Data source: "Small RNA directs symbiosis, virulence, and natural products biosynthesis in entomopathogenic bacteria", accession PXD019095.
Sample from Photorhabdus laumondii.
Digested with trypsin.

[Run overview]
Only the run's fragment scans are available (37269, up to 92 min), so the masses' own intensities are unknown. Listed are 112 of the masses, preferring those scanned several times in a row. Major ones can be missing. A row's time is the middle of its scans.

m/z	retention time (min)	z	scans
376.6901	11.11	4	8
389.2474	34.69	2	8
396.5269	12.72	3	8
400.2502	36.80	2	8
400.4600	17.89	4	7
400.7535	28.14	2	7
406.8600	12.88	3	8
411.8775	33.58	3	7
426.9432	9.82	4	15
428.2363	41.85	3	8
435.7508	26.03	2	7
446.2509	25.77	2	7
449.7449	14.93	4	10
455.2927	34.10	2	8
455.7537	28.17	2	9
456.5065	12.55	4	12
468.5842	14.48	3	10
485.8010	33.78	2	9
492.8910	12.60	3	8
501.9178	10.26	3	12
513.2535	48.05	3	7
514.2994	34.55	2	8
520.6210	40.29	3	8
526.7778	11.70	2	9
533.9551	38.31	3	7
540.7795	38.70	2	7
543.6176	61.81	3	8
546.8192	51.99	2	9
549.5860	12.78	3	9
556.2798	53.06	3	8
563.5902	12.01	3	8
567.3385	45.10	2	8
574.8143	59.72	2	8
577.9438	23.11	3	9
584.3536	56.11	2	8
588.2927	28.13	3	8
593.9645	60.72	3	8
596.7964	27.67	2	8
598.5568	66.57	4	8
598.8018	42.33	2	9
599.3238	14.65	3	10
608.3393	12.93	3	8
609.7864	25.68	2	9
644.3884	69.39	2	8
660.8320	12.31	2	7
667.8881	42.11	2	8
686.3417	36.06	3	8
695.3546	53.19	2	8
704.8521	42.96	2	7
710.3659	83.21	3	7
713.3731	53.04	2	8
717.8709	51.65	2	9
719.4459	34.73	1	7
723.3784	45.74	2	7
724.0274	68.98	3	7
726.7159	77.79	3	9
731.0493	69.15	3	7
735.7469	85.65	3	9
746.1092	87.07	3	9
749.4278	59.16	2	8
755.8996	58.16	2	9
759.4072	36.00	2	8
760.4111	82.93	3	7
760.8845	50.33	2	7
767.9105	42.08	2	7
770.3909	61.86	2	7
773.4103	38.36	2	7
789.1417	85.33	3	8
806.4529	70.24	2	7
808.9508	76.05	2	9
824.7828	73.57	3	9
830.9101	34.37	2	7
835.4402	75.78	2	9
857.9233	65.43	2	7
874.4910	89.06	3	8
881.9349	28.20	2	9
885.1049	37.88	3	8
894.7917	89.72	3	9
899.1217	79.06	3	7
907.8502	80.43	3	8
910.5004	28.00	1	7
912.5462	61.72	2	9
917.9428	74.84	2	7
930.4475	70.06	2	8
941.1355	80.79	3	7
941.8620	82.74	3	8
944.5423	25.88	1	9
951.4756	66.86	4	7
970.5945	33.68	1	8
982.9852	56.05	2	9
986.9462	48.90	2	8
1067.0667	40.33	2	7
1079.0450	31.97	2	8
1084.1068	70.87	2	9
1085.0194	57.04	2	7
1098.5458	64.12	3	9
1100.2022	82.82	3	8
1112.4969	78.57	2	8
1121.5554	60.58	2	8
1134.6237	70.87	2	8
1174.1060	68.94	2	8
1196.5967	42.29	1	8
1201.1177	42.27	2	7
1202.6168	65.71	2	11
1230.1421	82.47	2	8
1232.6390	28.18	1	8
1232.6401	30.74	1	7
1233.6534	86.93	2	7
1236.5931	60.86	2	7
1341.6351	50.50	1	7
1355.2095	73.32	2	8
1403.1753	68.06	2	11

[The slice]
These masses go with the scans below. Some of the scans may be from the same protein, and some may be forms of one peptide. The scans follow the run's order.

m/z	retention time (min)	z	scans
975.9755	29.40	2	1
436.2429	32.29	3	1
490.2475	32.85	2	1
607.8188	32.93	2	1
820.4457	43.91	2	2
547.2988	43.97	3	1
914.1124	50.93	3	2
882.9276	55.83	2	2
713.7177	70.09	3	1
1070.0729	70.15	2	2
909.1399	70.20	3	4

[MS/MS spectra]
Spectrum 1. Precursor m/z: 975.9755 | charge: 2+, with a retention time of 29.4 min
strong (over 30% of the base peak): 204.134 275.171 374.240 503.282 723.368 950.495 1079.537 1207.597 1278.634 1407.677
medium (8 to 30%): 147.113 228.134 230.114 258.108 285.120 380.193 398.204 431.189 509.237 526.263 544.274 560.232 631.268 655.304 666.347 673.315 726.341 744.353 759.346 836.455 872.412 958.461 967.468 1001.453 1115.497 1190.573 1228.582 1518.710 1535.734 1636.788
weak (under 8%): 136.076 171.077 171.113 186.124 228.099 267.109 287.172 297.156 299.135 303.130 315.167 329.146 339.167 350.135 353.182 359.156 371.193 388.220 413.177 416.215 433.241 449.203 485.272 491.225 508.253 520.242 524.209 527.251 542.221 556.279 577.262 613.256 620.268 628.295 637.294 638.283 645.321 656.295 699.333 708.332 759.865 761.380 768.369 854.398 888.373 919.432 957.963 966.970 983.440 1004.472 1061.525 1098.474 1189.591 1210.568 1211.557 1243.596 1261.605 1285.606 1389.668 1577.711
Sequences that fit: none found

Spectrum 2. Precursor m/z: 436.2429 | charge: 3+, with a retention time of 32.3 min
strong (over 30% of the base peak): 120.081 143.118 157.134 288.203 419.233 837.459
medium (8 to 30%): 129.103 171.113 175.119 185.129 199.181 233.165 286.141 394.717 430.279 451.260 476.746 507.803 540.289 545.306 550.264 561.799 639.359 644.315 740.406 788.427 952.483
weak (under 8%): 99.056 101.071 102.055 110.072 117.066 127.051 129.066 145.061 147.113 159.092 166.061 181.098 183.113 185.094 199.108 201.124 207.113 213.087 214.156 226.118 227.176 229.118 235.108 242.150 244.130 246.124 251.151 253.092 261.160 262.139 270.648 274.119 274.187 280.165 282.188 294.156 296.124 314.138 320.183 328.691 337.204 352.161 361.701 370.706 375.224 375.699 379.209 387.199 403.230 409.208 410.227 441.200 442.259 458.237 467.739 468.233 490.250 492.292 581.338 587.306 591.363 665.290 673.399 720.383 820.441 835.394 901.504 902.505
Sequences that fit:
- ALGLDPTVHDIR: 99%
From: Glycine--tRNA ligase alpha subunit (glyQ, Q7N9M7)
Ion assignments: y1 175.119 | y2 288.203 | y3 403.230 | y4 540.289 | y4(2+) 270.648 | y5 639.359 | y5(2+) 320.183 | y6 740.406 | y6(2+) 370.706 | y7 837.459 | y7(2+) 419.233 | y8 952.483 | y8(2+) 476.746 | y10(2+) 561.799 | b2 185.129 | b3 242.150 | y6-H2O(2+) 361.701 | y7-H2O(2+) 410.227 | y8-H2O(2+) 467.739 | y8-NH3(2+) 468.233 | a2 157.134 | a3 214.156 | internal LG-CO 143.118 | internal LG 171.113 | internal PT-H2O 181.098 | internal TV-H2O 183.113 | internal DP-CO 185.094 | internal PT 199.108 | internal TV 201.124 | internal DP 213.087 | internal LD 229.118 | internal HD 253.092 | internal GLD 286.141 | internal DPT-H2O 296.124 | internal DPT 314.138 | internal VHD 352.161 | internal PTVHD 550.264 | immonium H 110.072

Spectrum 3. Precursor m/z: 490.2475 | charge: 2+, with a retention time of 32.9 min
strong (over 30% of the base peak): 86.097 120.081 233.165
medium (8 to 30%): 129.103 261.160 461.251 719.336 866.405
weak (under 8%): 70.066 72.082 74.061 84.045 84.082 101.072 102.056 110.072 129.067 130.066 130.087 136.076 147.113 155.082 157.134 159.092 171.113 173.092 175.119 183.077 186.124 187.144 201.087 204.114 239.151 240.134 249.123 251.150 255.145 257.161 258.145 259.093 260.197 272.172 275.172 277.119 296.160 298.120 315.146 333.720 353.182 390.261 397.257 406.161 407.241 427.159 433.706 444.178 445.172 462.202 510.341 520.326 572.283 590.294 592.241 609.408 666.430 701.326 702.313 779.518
Sequences that fit:
- LFEEWQK: 99%
From: Phenazine antibiotic resistance protein (GPY51_20190, A0A6L9JW15)
Ion assignments: y1 147.113 | y2 275.172 | y3 461.251 | y4 590.294 | y5 719.336 | y6 866.405 | y6(2+) 433.706 | b2 261.160 | y1-H2O 129.103 | y1-NH3 130.087 | y2-H2O 257.161 | y2-NH3 258.145 | y4-H2O 572.283 | y5-H2O 701.326 | y5-NH3 702.313 | a2 233.165 | internal FE-CO 249.123 | internal EE 259.093 | internal FE 277.119 | internal WQ 315.146 | internal FEE 406.161 | internal EEW-H2O 427.159 | internal EEW 445.172 | internal FEEW 592.241 | immonium E-H2O 84.045 | immonium K-NH3 84.082 | immonium L/I 86.097 | immonium Q 101.072 | immonium E 102.056 | immonium F 120.081 | immonium W 159.092

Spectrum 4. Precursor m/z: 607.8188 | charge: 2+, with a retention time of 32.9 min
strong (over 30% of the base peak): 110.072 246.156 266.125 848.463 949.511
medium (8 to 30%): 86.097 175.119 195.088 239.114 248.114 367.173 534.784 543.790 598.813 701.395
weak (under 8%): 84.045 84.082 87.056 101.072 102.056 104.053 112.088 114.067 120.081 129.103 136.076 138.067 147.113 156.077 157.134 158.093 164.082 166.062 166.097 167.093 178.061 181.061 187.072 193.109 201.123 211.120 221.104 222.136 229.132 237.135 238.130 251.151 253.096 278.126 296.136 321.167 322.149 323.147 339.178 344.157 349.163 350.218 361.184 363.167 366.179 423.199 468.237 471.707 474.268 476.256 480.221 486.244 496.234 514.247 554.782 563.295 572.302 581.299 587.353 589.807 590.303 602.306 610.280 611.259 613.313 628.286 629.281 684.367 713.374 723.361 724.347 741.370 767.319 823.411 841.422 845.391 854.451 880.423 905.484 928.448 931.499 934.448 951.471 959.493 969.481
Sequences that fit:
- AGHTFNLLDAR: 99%
From: Glycine--tRNA ligase alpha subunit (glyQ, Q7N9M7)
Ion assignments: y1 175.119 | y2 246.156 | y3 361.184 | y4 474.268 | y5 587.353 | y6 701.395 | y7 848.463 | y8 949.511 | y9(2+) 543.790 | y10(2+) 572.302 | b3 266.125 | b4 367.173 | b5 514.247 | b6 628.286 | b7 741.370 | b8 854.451 | b9 969.481 | y1-NH3 158.093 | y2-NH3 229.132 | y3-NH3 344.157 | y6-NH3 684.367 | y8-H2O 931.499 | y9-H2O(2+) 534.784 | y10-H2O(2+) 563.295 | b3-H2O 248.114 | b4-H2O 349.163 | b5-H2O 496.234 | b6-H2O 610.280 | b6-NH3 611.259 | b7-H2O 723.361 | b7-NH3 724.347 | b9-H2O 951.471 | a2 101.072 | a3 238.130 | a4 339.178 | a5 486.244 | a7 713.374 | precursor-H2O(2+) 598.813 | internal GH-CO 167.093 | internal DA 187.072 | internal GH 195.088 | internal HT-CO 211.120 | internal HT-H2O 221.104 | internal HT 239.114 | internal GHT-H2O 278.126 | internal GHT 296.136 | internal TFN 363.167 | internal TFNL 476.256 | immonium L/I 86.097 | immonium N 87.056 | immonium H 110.072 | immonium R-NH3 112.088 | immonium F 120.081 | b6 iso1 629.281

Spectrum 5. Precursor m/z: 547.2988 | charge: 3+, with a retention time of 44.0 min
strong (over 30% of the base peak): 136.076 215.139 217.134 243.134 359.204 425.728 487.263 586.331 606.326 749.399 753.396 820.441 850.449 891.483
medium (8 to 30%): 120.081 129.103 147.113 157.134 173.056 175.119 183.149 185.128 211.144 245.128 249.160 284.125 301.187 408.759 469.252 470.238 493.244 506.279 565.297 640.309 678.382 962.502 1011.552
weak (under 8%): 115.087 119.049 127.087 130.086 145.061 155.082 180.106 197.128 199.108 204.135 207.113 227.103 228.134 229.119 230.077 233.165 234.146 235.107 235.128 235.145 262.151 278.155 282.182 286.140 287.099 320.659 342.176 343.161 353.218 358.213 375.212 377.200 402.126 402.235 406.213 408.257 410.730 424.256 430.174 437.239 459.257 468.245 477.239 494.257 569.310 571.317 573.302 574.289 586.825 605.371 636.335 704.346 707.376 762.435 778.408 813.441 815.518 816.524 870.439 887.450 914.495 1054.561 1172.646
Sequences that fit:
- ALGPEPIAAAYVQPSR: 99%
From: Glycine--tRNA ligase alpha subunit (glyQ, Q7N9M7)
Ion assignments: y1 175.119 | y2 262.151 | y3 359.204 | y3(2+) 180.106 | y4 487.263 | y5 586.331 | y9 962.502 | y11 1172.646 | y11(2+) 586.825 | b2 185.128 | b5 468.245 | b6 565.297 | b7 678.382 | b11 1054.561 | y3-NH3 342.176 | y4-H2O 469.252 | y4-NH3 470.238 | y4-H2O(2+) 235.128 | y5-NH3 569.310 | a2 157.134 | precursor(2+) 820.441 | internal GP-CO 127.087 | internal GP 155.082 | internal PI-CO 183.149 | internal PE-CO 199.108 | internal AY-CO 207.113 | internal PI 211.144 | internal PE 227.103 | internal VQ 228.134 | internal AY 235.107 | internal PIA 282.182 | internal GPE 284.125 | internal PIAA 353.218 | internal PIAAA 424.256 | internal PEPI 437.239 | immonium Y 136.076
Likely interfering peptide: LEPFLSQMK [z=2] - y1 147.113 | b2 243.134 | y2 278.155 | y3 406.213 | y4 493.244 | y5 606.326 | y6 753.396 | y7 850.449

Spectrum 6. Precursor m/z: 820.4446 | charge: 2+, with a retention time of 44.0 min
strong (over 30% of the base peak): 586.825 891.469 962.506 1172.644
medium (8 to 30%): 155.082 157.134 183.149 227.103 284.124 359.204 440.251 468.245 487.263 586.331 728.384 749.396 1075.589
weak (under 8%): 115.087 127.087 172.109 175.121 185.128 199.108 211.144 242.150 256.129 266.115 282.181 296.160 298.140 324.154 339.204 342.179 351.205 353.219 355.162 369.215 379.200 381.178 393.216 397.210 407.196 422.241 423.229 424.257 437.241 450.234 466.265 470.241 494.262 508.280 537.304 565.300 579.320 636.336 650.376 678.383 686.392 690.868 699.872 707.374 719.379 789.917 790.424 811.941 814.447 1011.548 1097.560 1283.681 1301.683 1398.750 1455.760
Same neutral mass as scan 5, at another charge and at about the same time. Shared peaks include that scan's b7, y1, y3, y4, y5, y9, y11 and y11(2+).
Sequences that fit:
- ALGPEPIAAAYVQPSR: 99%
From: Glycine--tRNA ligase alpha subunit (glyQ, Q7N9M7)
Ion assignments: y1 175.121 | y3 359.204 | y4 487.263 | y5 586.331 | y9 962.506 | y10 1075.589 | y11 1172.644 | y11(2+) 586.825 | y12 1301.683 | y13 1398.750 | y13(2+) 699.872 | y14 1455.760 | y14(2+) 728.384 | b2 185.128 | b3 242.150 | b4 339.204 | b5 468.245 | b6 565.300 | b7 678.383 | y3-NH3 342.179 | y4-NH3 470.241 | y12-H2O 1283.681 | y13-H2O(2+) 690.868 | y14-H2O(2+) 719.379 | b5-H2O 450.234 | a2 157.134 | a5 440.251 | a6 537.304 | internal GP-CO 127.087 | internal GP 155.082 | internal PI-CO 183.149 | internal PE-CO 199.108 | internal PI 211.144 | internal PE 227.103 | internal GPE-H2O 266.115 | internal PIA 282.181 | internal GPE 284.124 | internal PEP 324.154 | internal PIAA 353.219 | internal GPEP 381.178 | internal LGPE 397.210 | internal PIAAA 424.257 | internal PEPI 437.241 | internal PEPIA 508.280 | internal PEPIAA 579.320

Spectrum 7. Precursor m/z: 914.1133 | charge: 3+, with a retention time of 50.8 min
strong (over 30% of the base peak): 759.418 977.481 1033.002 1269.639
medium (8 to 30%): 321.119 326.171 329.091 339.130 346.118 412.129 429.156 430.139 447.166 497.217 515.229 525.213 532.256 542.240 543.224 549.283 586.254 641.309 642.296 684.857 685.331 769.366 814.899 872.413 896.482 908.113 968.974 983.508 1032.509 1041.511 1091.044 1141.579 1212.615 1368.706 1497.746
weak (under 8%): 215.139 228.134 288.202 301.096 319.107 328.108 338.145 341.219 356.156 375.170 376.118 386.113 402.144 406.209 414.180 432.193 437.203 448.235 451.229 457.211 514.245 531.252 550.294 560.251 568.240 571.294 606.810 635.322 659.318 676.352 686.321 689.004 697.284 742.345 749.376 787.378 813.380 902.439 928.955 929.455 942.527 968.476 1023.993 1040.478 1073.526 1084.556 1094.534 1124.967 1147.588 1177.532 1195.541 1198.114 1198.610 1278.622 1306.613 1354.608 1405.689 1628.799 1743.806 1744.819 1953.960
Sequences that fit:
- QGC[Carbamidomethyl]TIVQPLDMEVGAGTSHPITC[Carbamidomethyl]LR: 99%
From: Glycine--tRNA ligase alpha subunit (glyQ, Q7N9M7)
Ion assignments: y2 288.202 | y3 448.235 | y4 549.283 | y6 759.418 | y7 896.482 | y8 983.508 | y9 1084.556 | y10 1141.579 | y10(2+) 571.294 | y11 1212.615 | y11(2+) 606.810 | y12 1269.639 | y12(2+) 635.322 | y13 1368.706 | y13(2+) 684.857 | y14 1497.746 | y14(2+) 749.376 | y15 1628.799 | y15(2+) 814.899 | y16 1743.806 | y16(2+) 872.413 | y17(2+) 928.955 | y18 1953.960 | y18(2+) 977.481 | y19(2+) 1041.511 | y20(2+) 1091.044 | y21(2+) 1147.588 | y22(2+) 1198.114 | b3 346.118 | b4 447.166 | b5 560.251 | b6 659.318 | b7 787.378 | y4-NH3 532.256 | y18-H2O(2+) 968.476 | y18-NH3(2+) 968.974 | y19-H2O(2+) 1032.509 | y19-NH3(2+) 1033.002 | b3-H2O 328.108 | b3-NH3 329.091 | b4-H2O 429.156 | b4-NH3 430.139 | b5-H2O 542.240 | b5-NH3 543.224 | b6-H2O 641.309 | b6-NH3 642.296 | b7-H2O 769.366 | b10-H2O 1094.534 | b12-H2O 1354.608 | precursor-H2O(3+) 908.113 | internal TI 215.139 | internal VQ 228.134 | internal GC[Carbamidomethyl]T-H2O 301.096 | internal GC[Carbamidomethyl]T 319.107 | internal PLD 326.171 | internal IVQ 341.219 | internal C[Carbamidomethyl]TI 375.170 | internal DME 376.118 | internal GC[Carbamidomethyl]TI 432.193 | internal PLDM 457.211 | internal PLDME 586.254 | internal PLDMEV 685.331 | y4 iso1 550.294 | y17(2+) iso1 929.455 | y22(2+) iso1 1198.610 | y16 iso1 1744.819

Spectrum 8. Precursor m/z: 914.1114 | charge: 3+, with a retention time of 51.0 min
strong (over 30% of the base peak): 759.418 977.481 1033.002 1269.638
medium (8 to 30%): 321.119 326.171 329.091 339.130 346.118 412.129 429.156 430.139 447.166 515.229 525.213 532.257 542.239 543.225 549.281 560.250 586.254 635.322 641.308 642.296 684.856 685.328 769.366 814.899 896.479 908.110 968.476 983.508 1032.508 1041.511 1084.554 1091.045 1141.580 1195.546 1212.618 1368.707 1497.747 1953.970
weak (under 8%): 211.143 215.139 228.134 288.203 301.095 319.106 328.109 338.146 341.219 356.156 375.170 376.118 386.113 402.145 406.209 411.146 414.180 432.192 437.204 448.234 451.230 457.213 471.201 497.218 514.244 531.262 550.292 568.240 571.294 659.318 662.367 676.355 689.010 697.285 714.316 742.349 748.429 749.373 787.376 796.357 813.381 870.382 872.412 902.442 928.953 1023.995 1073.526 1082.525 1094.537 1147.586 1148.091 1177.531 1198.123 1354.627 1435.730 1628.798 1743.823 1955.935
The same precursor as scan 7 and at about the same time. Shared peaks include that scan's y16, y16(2+), y17(2+), y18, y18(2+), y19(2+), y20(2+) and y21(2+).
Sequences that fit:
- QGC[Carbamidomethyl]TIVQPLDMEVGAGTSHPITC[Carbamidomethyl]LR: 99%
From: Glycine--tRNA ligase alpha subunit (glyQ, Q7N9M7)
Ion assignments: y2 288.203 | y3 448.234 | y4 549.281 | y5 662.367 | y6 759.418 | y7 896.479 | y8 983.508 | y9 1084.554 | y10 1141.580 | y10(2+) 571.294 | y11 1212.618 | y12 1269.638 | y12(2+) 635.322 | y13 1368.707 | y13(2+) 684.856 | y14 1497.747 | y14(2+) 749.373 | y15 1628.798 | y15(2+) 814.899 | y16 1743.823 | y16(2+) 872.412 | y17(2+) 928.953 | y18 1953.970 | y18(2+) 977.481 | y19(2+) 1041.511 | y20(2+) 1091.045 | y21(2+) 1147.586 | b3 346.118 | b4 447.166 | b5 560.250 | b6 659.318 | b7 787.376 | y4-NH3 532.257 | y18-H2O(2+) 968.476 | y19-H2O(2+) 1032.508 | y19-NH3(2+) 1033.002 | y20-NH3(2+) 1082.525 | b3-H2O 328.109 | b3-NH3 329.091 | b4-H2O 429.156 | b4-NH3 430.139 | b5-H2O 542.239 | b5-NH3 543.225 | b6-H2O 641.308 | b6-NH3 642.296 | b7-H2O 769.366 | b10-H2O 1094.537 | precursor-H2O(3+) 908.110 | internal PL 211.143 | internal TI 215.139 | internal VQ 228.134 | internal GC[Carbamidomethyl]T-H2O 301.095 | internal GC[Carbamidomethyl]T 319.106 | internal PLD 326.171 | internal IVQ 341.219 | internal C[Carbamidomethyl]TI 375.170 | internal DME 376.118 | internal GC[Carbamidomethyl]TI 432.192 | internal PLDM 457.213 | internal PLDME 586.254 | internal PLDMEV 685.328 | y4 iso1 550.292 | y21(2+) iso1 1148.091

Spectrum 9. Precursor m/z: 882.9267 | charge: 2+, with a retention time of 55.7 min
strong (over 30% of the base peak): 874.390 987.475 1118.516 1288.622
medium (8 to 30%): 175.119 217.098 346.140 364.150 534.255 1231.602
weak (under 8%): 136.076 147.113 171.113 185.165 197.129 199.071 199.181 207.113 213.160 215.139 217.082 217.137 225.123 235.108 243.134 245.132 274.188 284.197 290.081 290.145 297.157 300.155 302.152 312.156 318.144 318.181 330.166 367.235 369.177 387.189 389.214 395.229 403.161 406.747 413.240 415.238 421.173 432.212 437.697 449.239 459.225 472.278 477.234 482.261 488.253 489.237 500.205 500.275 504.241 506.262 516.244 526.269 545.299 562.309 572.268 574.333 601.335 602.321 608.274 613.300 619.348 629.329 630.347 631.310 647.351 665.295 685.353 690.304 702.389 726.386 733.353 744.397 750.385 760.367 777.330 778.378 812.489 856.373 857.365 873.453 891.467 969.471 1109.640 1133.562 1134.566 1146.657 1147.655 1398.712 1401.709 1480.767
Sequences that fit:
- FSEIGIMLPSGEDVDR: 99%
From: Phenazine antibiotic resistance protein (GPY51_20190, A0A6L9JW15)
Ion assignments: y1 175.119 | y2 290.145 | y3 389.214 | y4 504.241 | y6 690.304 | y7 777.330 | y8 874.390 | y8(2+) 437.697 | y9 987.475 | y10 1118.516 | y11 1231.602 | y12 1288.622 | y13 1401.709 | b2 235.108 | b3 364.150 | b4 477.234 | b5 534.255 | b7 778.378 | b8 891.467 | y8-H2O 856.373 | y8-NH3 857.365 | y9-H2O 969.471 | b2-H2O 217.098 | b3-H2O 346.140 | b4-H2O 459.225 | b5-H2O 516.244 | b6-H2O 629.329 | b7-H2O 760.367 | b8-H2O 873.453 | a2 207.113 | a4 449.239 | a5 506.262 | a7 750.385 | internal IG 171.113 | internal SE-H2O 199.071 | internal EI-CO 215.139 | internal SE 217.082 | internal IM-CO 217.137 | internal EI-H2O 225.123 | internal EI 243.134 | internal IM 245.132 | internal IGI 284.197 | internal EIG 300.155 | internal GIM 302.152 | internal SEI-H2O 312.156 | internal SEI 330.166 | internal SEIG 387.189 | internal EIGI 413.240 | internal IGIM 415.238

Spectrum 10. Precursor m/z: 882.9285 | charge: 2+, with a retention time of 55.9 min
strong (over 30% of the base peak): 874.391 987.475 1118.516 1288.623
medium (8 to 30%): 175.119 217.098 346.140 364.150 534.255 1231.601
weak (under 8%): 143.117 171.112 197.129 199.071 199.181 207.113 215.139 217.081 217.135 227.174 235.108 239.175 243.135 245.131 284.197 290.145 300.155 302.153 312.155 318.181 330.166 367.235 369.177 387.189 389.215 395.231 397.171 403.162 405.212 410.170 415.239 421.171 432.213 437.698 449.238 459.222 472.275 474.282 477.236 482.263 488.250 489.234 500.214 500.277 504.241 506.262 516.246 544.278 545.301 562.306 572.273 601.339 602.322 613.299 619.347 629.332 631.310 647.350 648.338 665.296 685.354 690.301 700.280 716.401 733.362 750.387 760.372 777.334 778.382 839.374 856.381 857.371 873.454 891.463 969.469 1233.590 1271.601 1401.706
Same precursor as scan 9 and at about the same time. Recurring here: scan 9's y7, y8, y8(2+), y9, y10, y11, y12 and y13.
Sequences that fit:
- FSEIGIMLPSGEDVDR: 99%
From: Phenazine antibiotic resistance protein (GPY51_20190, A0A6L9JW15)
Ion assignments: y1 175.119 | y2 290.145 | y3 389.215 | y4 504.241 | y6 690.301 | y7 777.334 | y8 874.391 | y8(2+) 437.698 | y9 987.475 | y10 1118.516 | y11 1231.601 | y12 1288.623 | y13 1401.706 | b2 235.108 | b3 364.150 | b4 477.236 | b5 534.255 | b7 778.382 | b8 891.463 | y8-H2O 856.381 | y8-NH3 857.371 | y9-H2O 969.469 | y12-NH3 1271.601 | b2-H2O 217.098 | b3-H2O 346.140 | b4-H2O 459.222 | b5-H2O 516.246 | b6-H2O 629.332 | b7-H2O 760.372 | b8-H2O 873.454 | a2 207.113 | a4 449.238 | a5 506.262 | a7 750.387 | internal IG-CO 143.117 | internal IG 171.112 | internal SE-H2O 199.071 | internal EI-CO 215.139 | internal SE 217.081 | internal IM-CO 217.135 | internal EI 243.135 | internal IM 245.131 | internal IGI 284.197 | internal EIG 300.155 | internal GIM 302.153 | internal SEI-H2O 312.155 | internal SEI 330.166 | internal SEIG 387.189 | internal IGIM 415.239

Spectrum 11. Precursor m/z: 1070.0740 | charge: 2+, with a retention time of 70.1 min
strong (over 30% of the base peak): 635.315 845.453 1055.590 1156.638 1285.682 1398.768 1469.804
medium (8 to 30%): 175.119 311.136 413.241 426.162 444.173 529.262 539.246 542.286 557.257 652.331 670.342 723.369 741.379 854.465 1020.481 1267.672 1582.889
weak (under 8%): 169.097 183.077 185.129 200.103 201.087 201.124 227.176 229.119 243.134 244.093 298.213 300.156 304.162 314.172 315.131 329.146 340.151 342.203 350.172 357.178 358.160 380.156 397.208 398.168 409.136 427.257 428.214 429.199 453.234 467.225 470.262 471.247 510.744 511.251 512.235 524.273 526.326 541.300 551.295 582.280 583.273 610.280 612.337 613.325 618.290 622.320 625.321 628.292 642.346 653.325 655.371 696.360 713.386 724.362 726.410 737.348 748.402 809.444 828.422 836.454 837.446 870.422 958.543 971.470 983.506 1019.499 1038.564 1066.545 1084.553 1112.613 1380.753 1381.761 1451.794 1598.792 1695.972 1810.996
Sequences that fit:
- EAQDLLALETPLPLPAYER: 99%
From: Glycine--tRNA ligase alpha subunit (glyQ, Q7N9M7)
Ion assignments: y1 175.119 | y2 304.162 | y3 467.225 | y5 635.315 | y6 748.402 | y7 845.453 | y8 958.543 | y9 1055.590 | y10 1156.638 | y11 1285.682 | y12 1398.768 | y13 1469.804 | y14 1582.889 | y15 1695.972 | y16 1810.996 | b2 201.087 | b3 329.146 | b4 444.173 | b5 557.257 | b6 670.342 | b7 741.379 | b8 854.465 | b9 983.506 | b10 1084.553 | y5-NH3 618.290 | y7-NH3 828.422 | y9-NH3 1038.564 | y11-H2O 1267.672 | y12-H2O 1380.753 | y13-H2O 1451.794 | b2-H2O 183.077 | b3-H2O 311.136 | b4-H2O 426.162 | b5-H2O 539.246 | b6-H2O 652.331 | b7-H2O 723.369 | b8-H2O 836.454 | b10-H2O 1066.545 | a5 529.262 | a6 642.346 | a7 713.386 | internal PA 169.097 | internal LA 185.129 | internal AQ 200.103 | internal DL-CO 201.124 | internal LL 227.176 | internal DL 229.119 | internal LE 243.134 | internal QD 244.093 | internal LLA 298.213 | internal ALE 314.172 | internal AQD 315.131 | internal DLL 342.203 | internal QDL 357.178 | internal DLLA 413.241 | internal LALE 427.257 | internal AQDL 428.214 | internal QDLL 470.262 | b6-H2O iso1 653.325 | b7-H2O iso1 724.362 | b8-H2O iso1 837.446 | y12-H2O iso1 1381.761

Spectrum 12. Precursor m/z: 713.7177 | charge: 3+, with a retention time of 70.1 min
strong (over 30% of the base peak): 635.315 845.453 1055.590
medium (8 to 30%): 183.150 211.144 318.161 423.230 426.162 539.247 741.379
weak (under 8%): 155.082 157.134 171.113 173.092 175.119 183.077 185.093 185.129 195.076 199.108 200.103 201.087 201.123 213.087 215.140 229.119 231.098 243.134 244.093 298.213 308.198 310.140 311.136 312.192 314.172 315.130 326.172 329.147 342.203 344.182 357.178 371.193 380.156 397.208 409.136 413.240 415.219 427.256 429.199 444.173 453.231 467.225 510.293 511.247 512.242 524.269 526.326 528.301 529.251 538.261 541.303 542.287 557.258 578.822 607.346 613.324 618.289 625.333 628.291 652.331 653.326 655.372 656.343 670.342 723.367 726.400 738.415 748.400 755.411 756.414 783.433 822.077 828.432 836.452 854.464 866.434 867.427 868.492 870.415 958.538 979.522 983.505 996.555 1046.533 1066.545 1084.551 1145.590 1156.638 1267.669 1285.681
Same neutral mass as scan 11, in a different charge state and at about the same time. Shared peaks include scan 11's y3, y5, y6, y7, y8, y9, y10 and y11.
Sequences that fit:
- EAQDLLALETPLPLPAYER: 99%
From: Glycine--tRNA ligase alpha subunit (glyQ, Q7N9M7)
Ion assignments: y1 175.119 | y3 467.225 | y4 538.261 | y5 635.315 | y5(2+) 318.161 | y6 748.400 | y7 845.453 | y7(2+) 423.230 | y8 958.538 | y9 1055.590 | y9(2+) 528.301 | y10 1156.638 | y10(2+) 578.822 | y11 1285.681 | b2 201.087 | b3 329.147 | b4 444.173 | b5 557.258 | b6 670.342 | b7 741.379 | b8 854.464 | b9 983.505 | b10 1084.551 | y5-NH3 618.289 | y7-NH3 828.432 | y11-H2O 1267.669 | y13-H2O(2+) 726.400 | y14-NH3(2+) 783.433 | y18-H2O(2+) 996.555 | b2-H2O 183.077 | b3-H2O 311.136 | b4-H2O 426.162 | b5-H2O 539.247 | b6-H2O 652.331 | b7-H2O 723.367 | b8-H2O 836.452 | b10-H2O 1066.545 | a2 173.092 | internal LA-CO 157.134 | internal TP-CO 171.113 | internal PL-CO 183.150 | internal LA 185.129 | internal TP 199.108 | internal AQ 200.103 | internal DL-CO 201.123 | internal PL 211.144 | internal ET-H2O 213.087 | internal LE-CO 215.140 | internal DL 229.119 | internal ET 231.098 | internal LE 243.134 | internal QD 244.093 | internal LLA 298.213 | internal PLP 308.198 | internal TPL 312.192 | internal ALE 314.172 | internal AQD 315.130 | internal LET-H2O 326.172 | internal DLL 342.203 | internal LET 344.182 | internal QDL 357.178 | internal DLLA 413.240 | internal ALET 415.219 | internal LALE 427.256 | b6-H2O iso1 653.326

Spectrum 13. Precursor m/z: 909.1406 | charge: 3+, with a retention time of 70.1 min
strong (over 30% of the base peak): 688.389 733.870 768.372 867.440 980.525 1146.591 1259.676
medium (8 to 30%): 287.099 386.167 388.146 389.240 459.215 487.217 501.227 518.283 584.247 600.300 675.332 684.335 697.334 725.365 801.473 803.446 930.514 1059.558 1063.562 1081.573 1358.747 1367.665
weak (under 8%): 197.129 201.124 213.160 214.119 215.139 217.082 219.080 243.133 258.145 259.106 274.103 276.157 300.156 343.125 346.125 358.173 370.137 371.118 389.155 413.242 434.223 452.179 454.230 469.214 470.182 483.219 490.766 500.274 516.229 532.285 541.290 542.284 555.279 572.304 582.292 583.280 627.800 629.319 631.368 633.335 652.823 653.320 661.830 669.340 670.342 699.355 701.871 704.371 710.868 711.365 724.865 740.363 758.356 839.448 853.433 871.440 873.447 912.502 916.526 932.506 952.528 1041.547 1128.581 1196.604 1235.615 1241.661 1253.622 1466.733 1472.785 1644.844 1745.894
Sequences that fit: no peptide assigned

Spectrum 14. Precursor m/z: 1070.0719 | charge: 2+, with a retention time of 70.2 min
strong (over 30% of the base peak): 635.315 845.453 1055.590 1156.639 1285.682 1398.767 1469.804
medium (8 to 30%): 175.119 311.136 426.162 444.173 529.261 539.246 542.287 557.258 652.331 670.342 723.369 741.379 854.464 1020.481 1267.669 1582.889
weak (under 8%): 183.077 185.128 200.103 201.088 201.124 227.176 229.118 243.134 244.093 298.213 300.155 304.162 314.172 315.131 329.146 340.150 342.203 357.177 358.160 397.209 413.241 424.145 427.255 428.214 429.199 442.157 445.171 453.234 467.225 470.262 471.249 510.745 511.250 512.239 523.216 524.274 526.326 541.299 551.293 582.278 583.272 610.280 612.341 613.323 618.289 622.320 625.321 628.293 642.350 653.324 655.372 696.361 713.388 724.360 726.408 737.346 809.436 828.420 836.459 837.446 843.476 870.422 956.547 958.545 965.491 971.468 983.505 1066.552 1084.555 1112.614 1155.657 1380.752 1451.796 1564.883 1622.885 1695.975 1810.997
The same neutral mass as scan 12, in a different charge state and at about the same time. The peaks in common include scan 12's y1, y3, y5, y7, y8, y9, y10 and y11.
Sequences that fit:
- EAQDLLALETPLPLPAYER: 99%
From: Glycine--tRNA ligase alpha subunit (glyQ, Q7N9M7)
Ion assignments: y1 175.119 | y2 304.162 | y3 467.225 | y5 635.315 | y7 845.453 | y8 958.545 | y9 1055.590 | y10 1156.639 | y11 1285.682 | y12 1398.767 | y13 1469.804 | y14 1582.889 | y15 1695.975 | y16 1810.997 | b2 201.088 | b3 329.146 | b4 444.173 | b5 557.258 | b6 670.342 | b7 741.379 | b8 854.464 | b9 983.505 | b10 1084.555 | y5-NH3 618.289 | y7-NH3 828.420 | y11-H2O 1267.669 | y12-H2O 1380.752 | y13-H2O 1451.796 | y14-H2O 1564.883 | b2-H2O 183.077 | b3-H2O 311.136 | b4-H2O 426.162 | b5-H2O 539.246 | b6-H2O 652.331 | b7-H2O 723.369 | b8-H2O 836.459 | b9-H2O 965.491 | b10-H2O 1066.552 | a5 529.261 | a6 642.350 | a7 713.388 | internal LA 185.128 | internal AQ 200.103 | internal DL-CO 201.124 | internal LL 227.176 | internal DL 229.118 | internal LE 243.134 | internal QD 244.093 | internal LLA 298.213 | internal ALE 314.172 | internal AQD 315.131 | internal DLL 342.203 | internal QDL 357.177 | internal DLLA 413.241 | internal LALE 427.255 | internal AQDL 428.214 | internal QDLL 470.262 | b4 iso1 445.171 | b6-H2O iso1 653.324 | b7-H2O iso1 724.360

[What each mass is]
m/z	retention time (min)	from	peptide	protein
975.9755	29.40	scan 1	unknown	-
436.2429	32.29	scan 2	ALGLDPTVHDIR	glyQ
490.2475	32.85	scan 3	LFEEWQK	Phenazine antibiotic resistance protein (A0A6L9JW15)
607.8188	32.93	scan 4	AGHTFNLLDAR	glyQ
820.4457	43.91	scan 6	ALGPEPIAAAYVQPSR	glyQ
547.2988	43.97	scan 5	ALGPEPIAAAYVQPSR	glyQ
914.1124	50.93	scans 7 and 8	QGC[Carbamidomethyl]TIVQPLDMEVGAGTSHPITC[Carbamidomethyl]LR	glyQ
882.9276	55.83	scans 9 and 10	FSEIGIMLPSGEDVDR	Phenazine antibiotic resistance protein (A0A6L9JW15)
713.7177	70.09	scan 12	EAQDLLALETPLPLPAYER	glyQ
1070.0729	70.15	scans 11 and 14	EAQDLLALETPLPLPAYER	glyQ
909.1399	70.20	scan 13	unknown	-

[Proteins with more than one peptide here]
- Scans 2, 4, 5, 6, 7, 8, 11, 12 and 14: 5 peptides of Glycine--tRNA ligase alpha subunit (glyQ, Q7N9M7). These scans cover residues 23-63, 104-115, 229-247 and 251-261 of its 304 residues.
- Scans 3, 9 and 10: 2 peptides of Phenazine antibiotic resistance protein (GPY51_20190, A0A6L9JW15). These scans cover residues 67-89 of its 124 residues.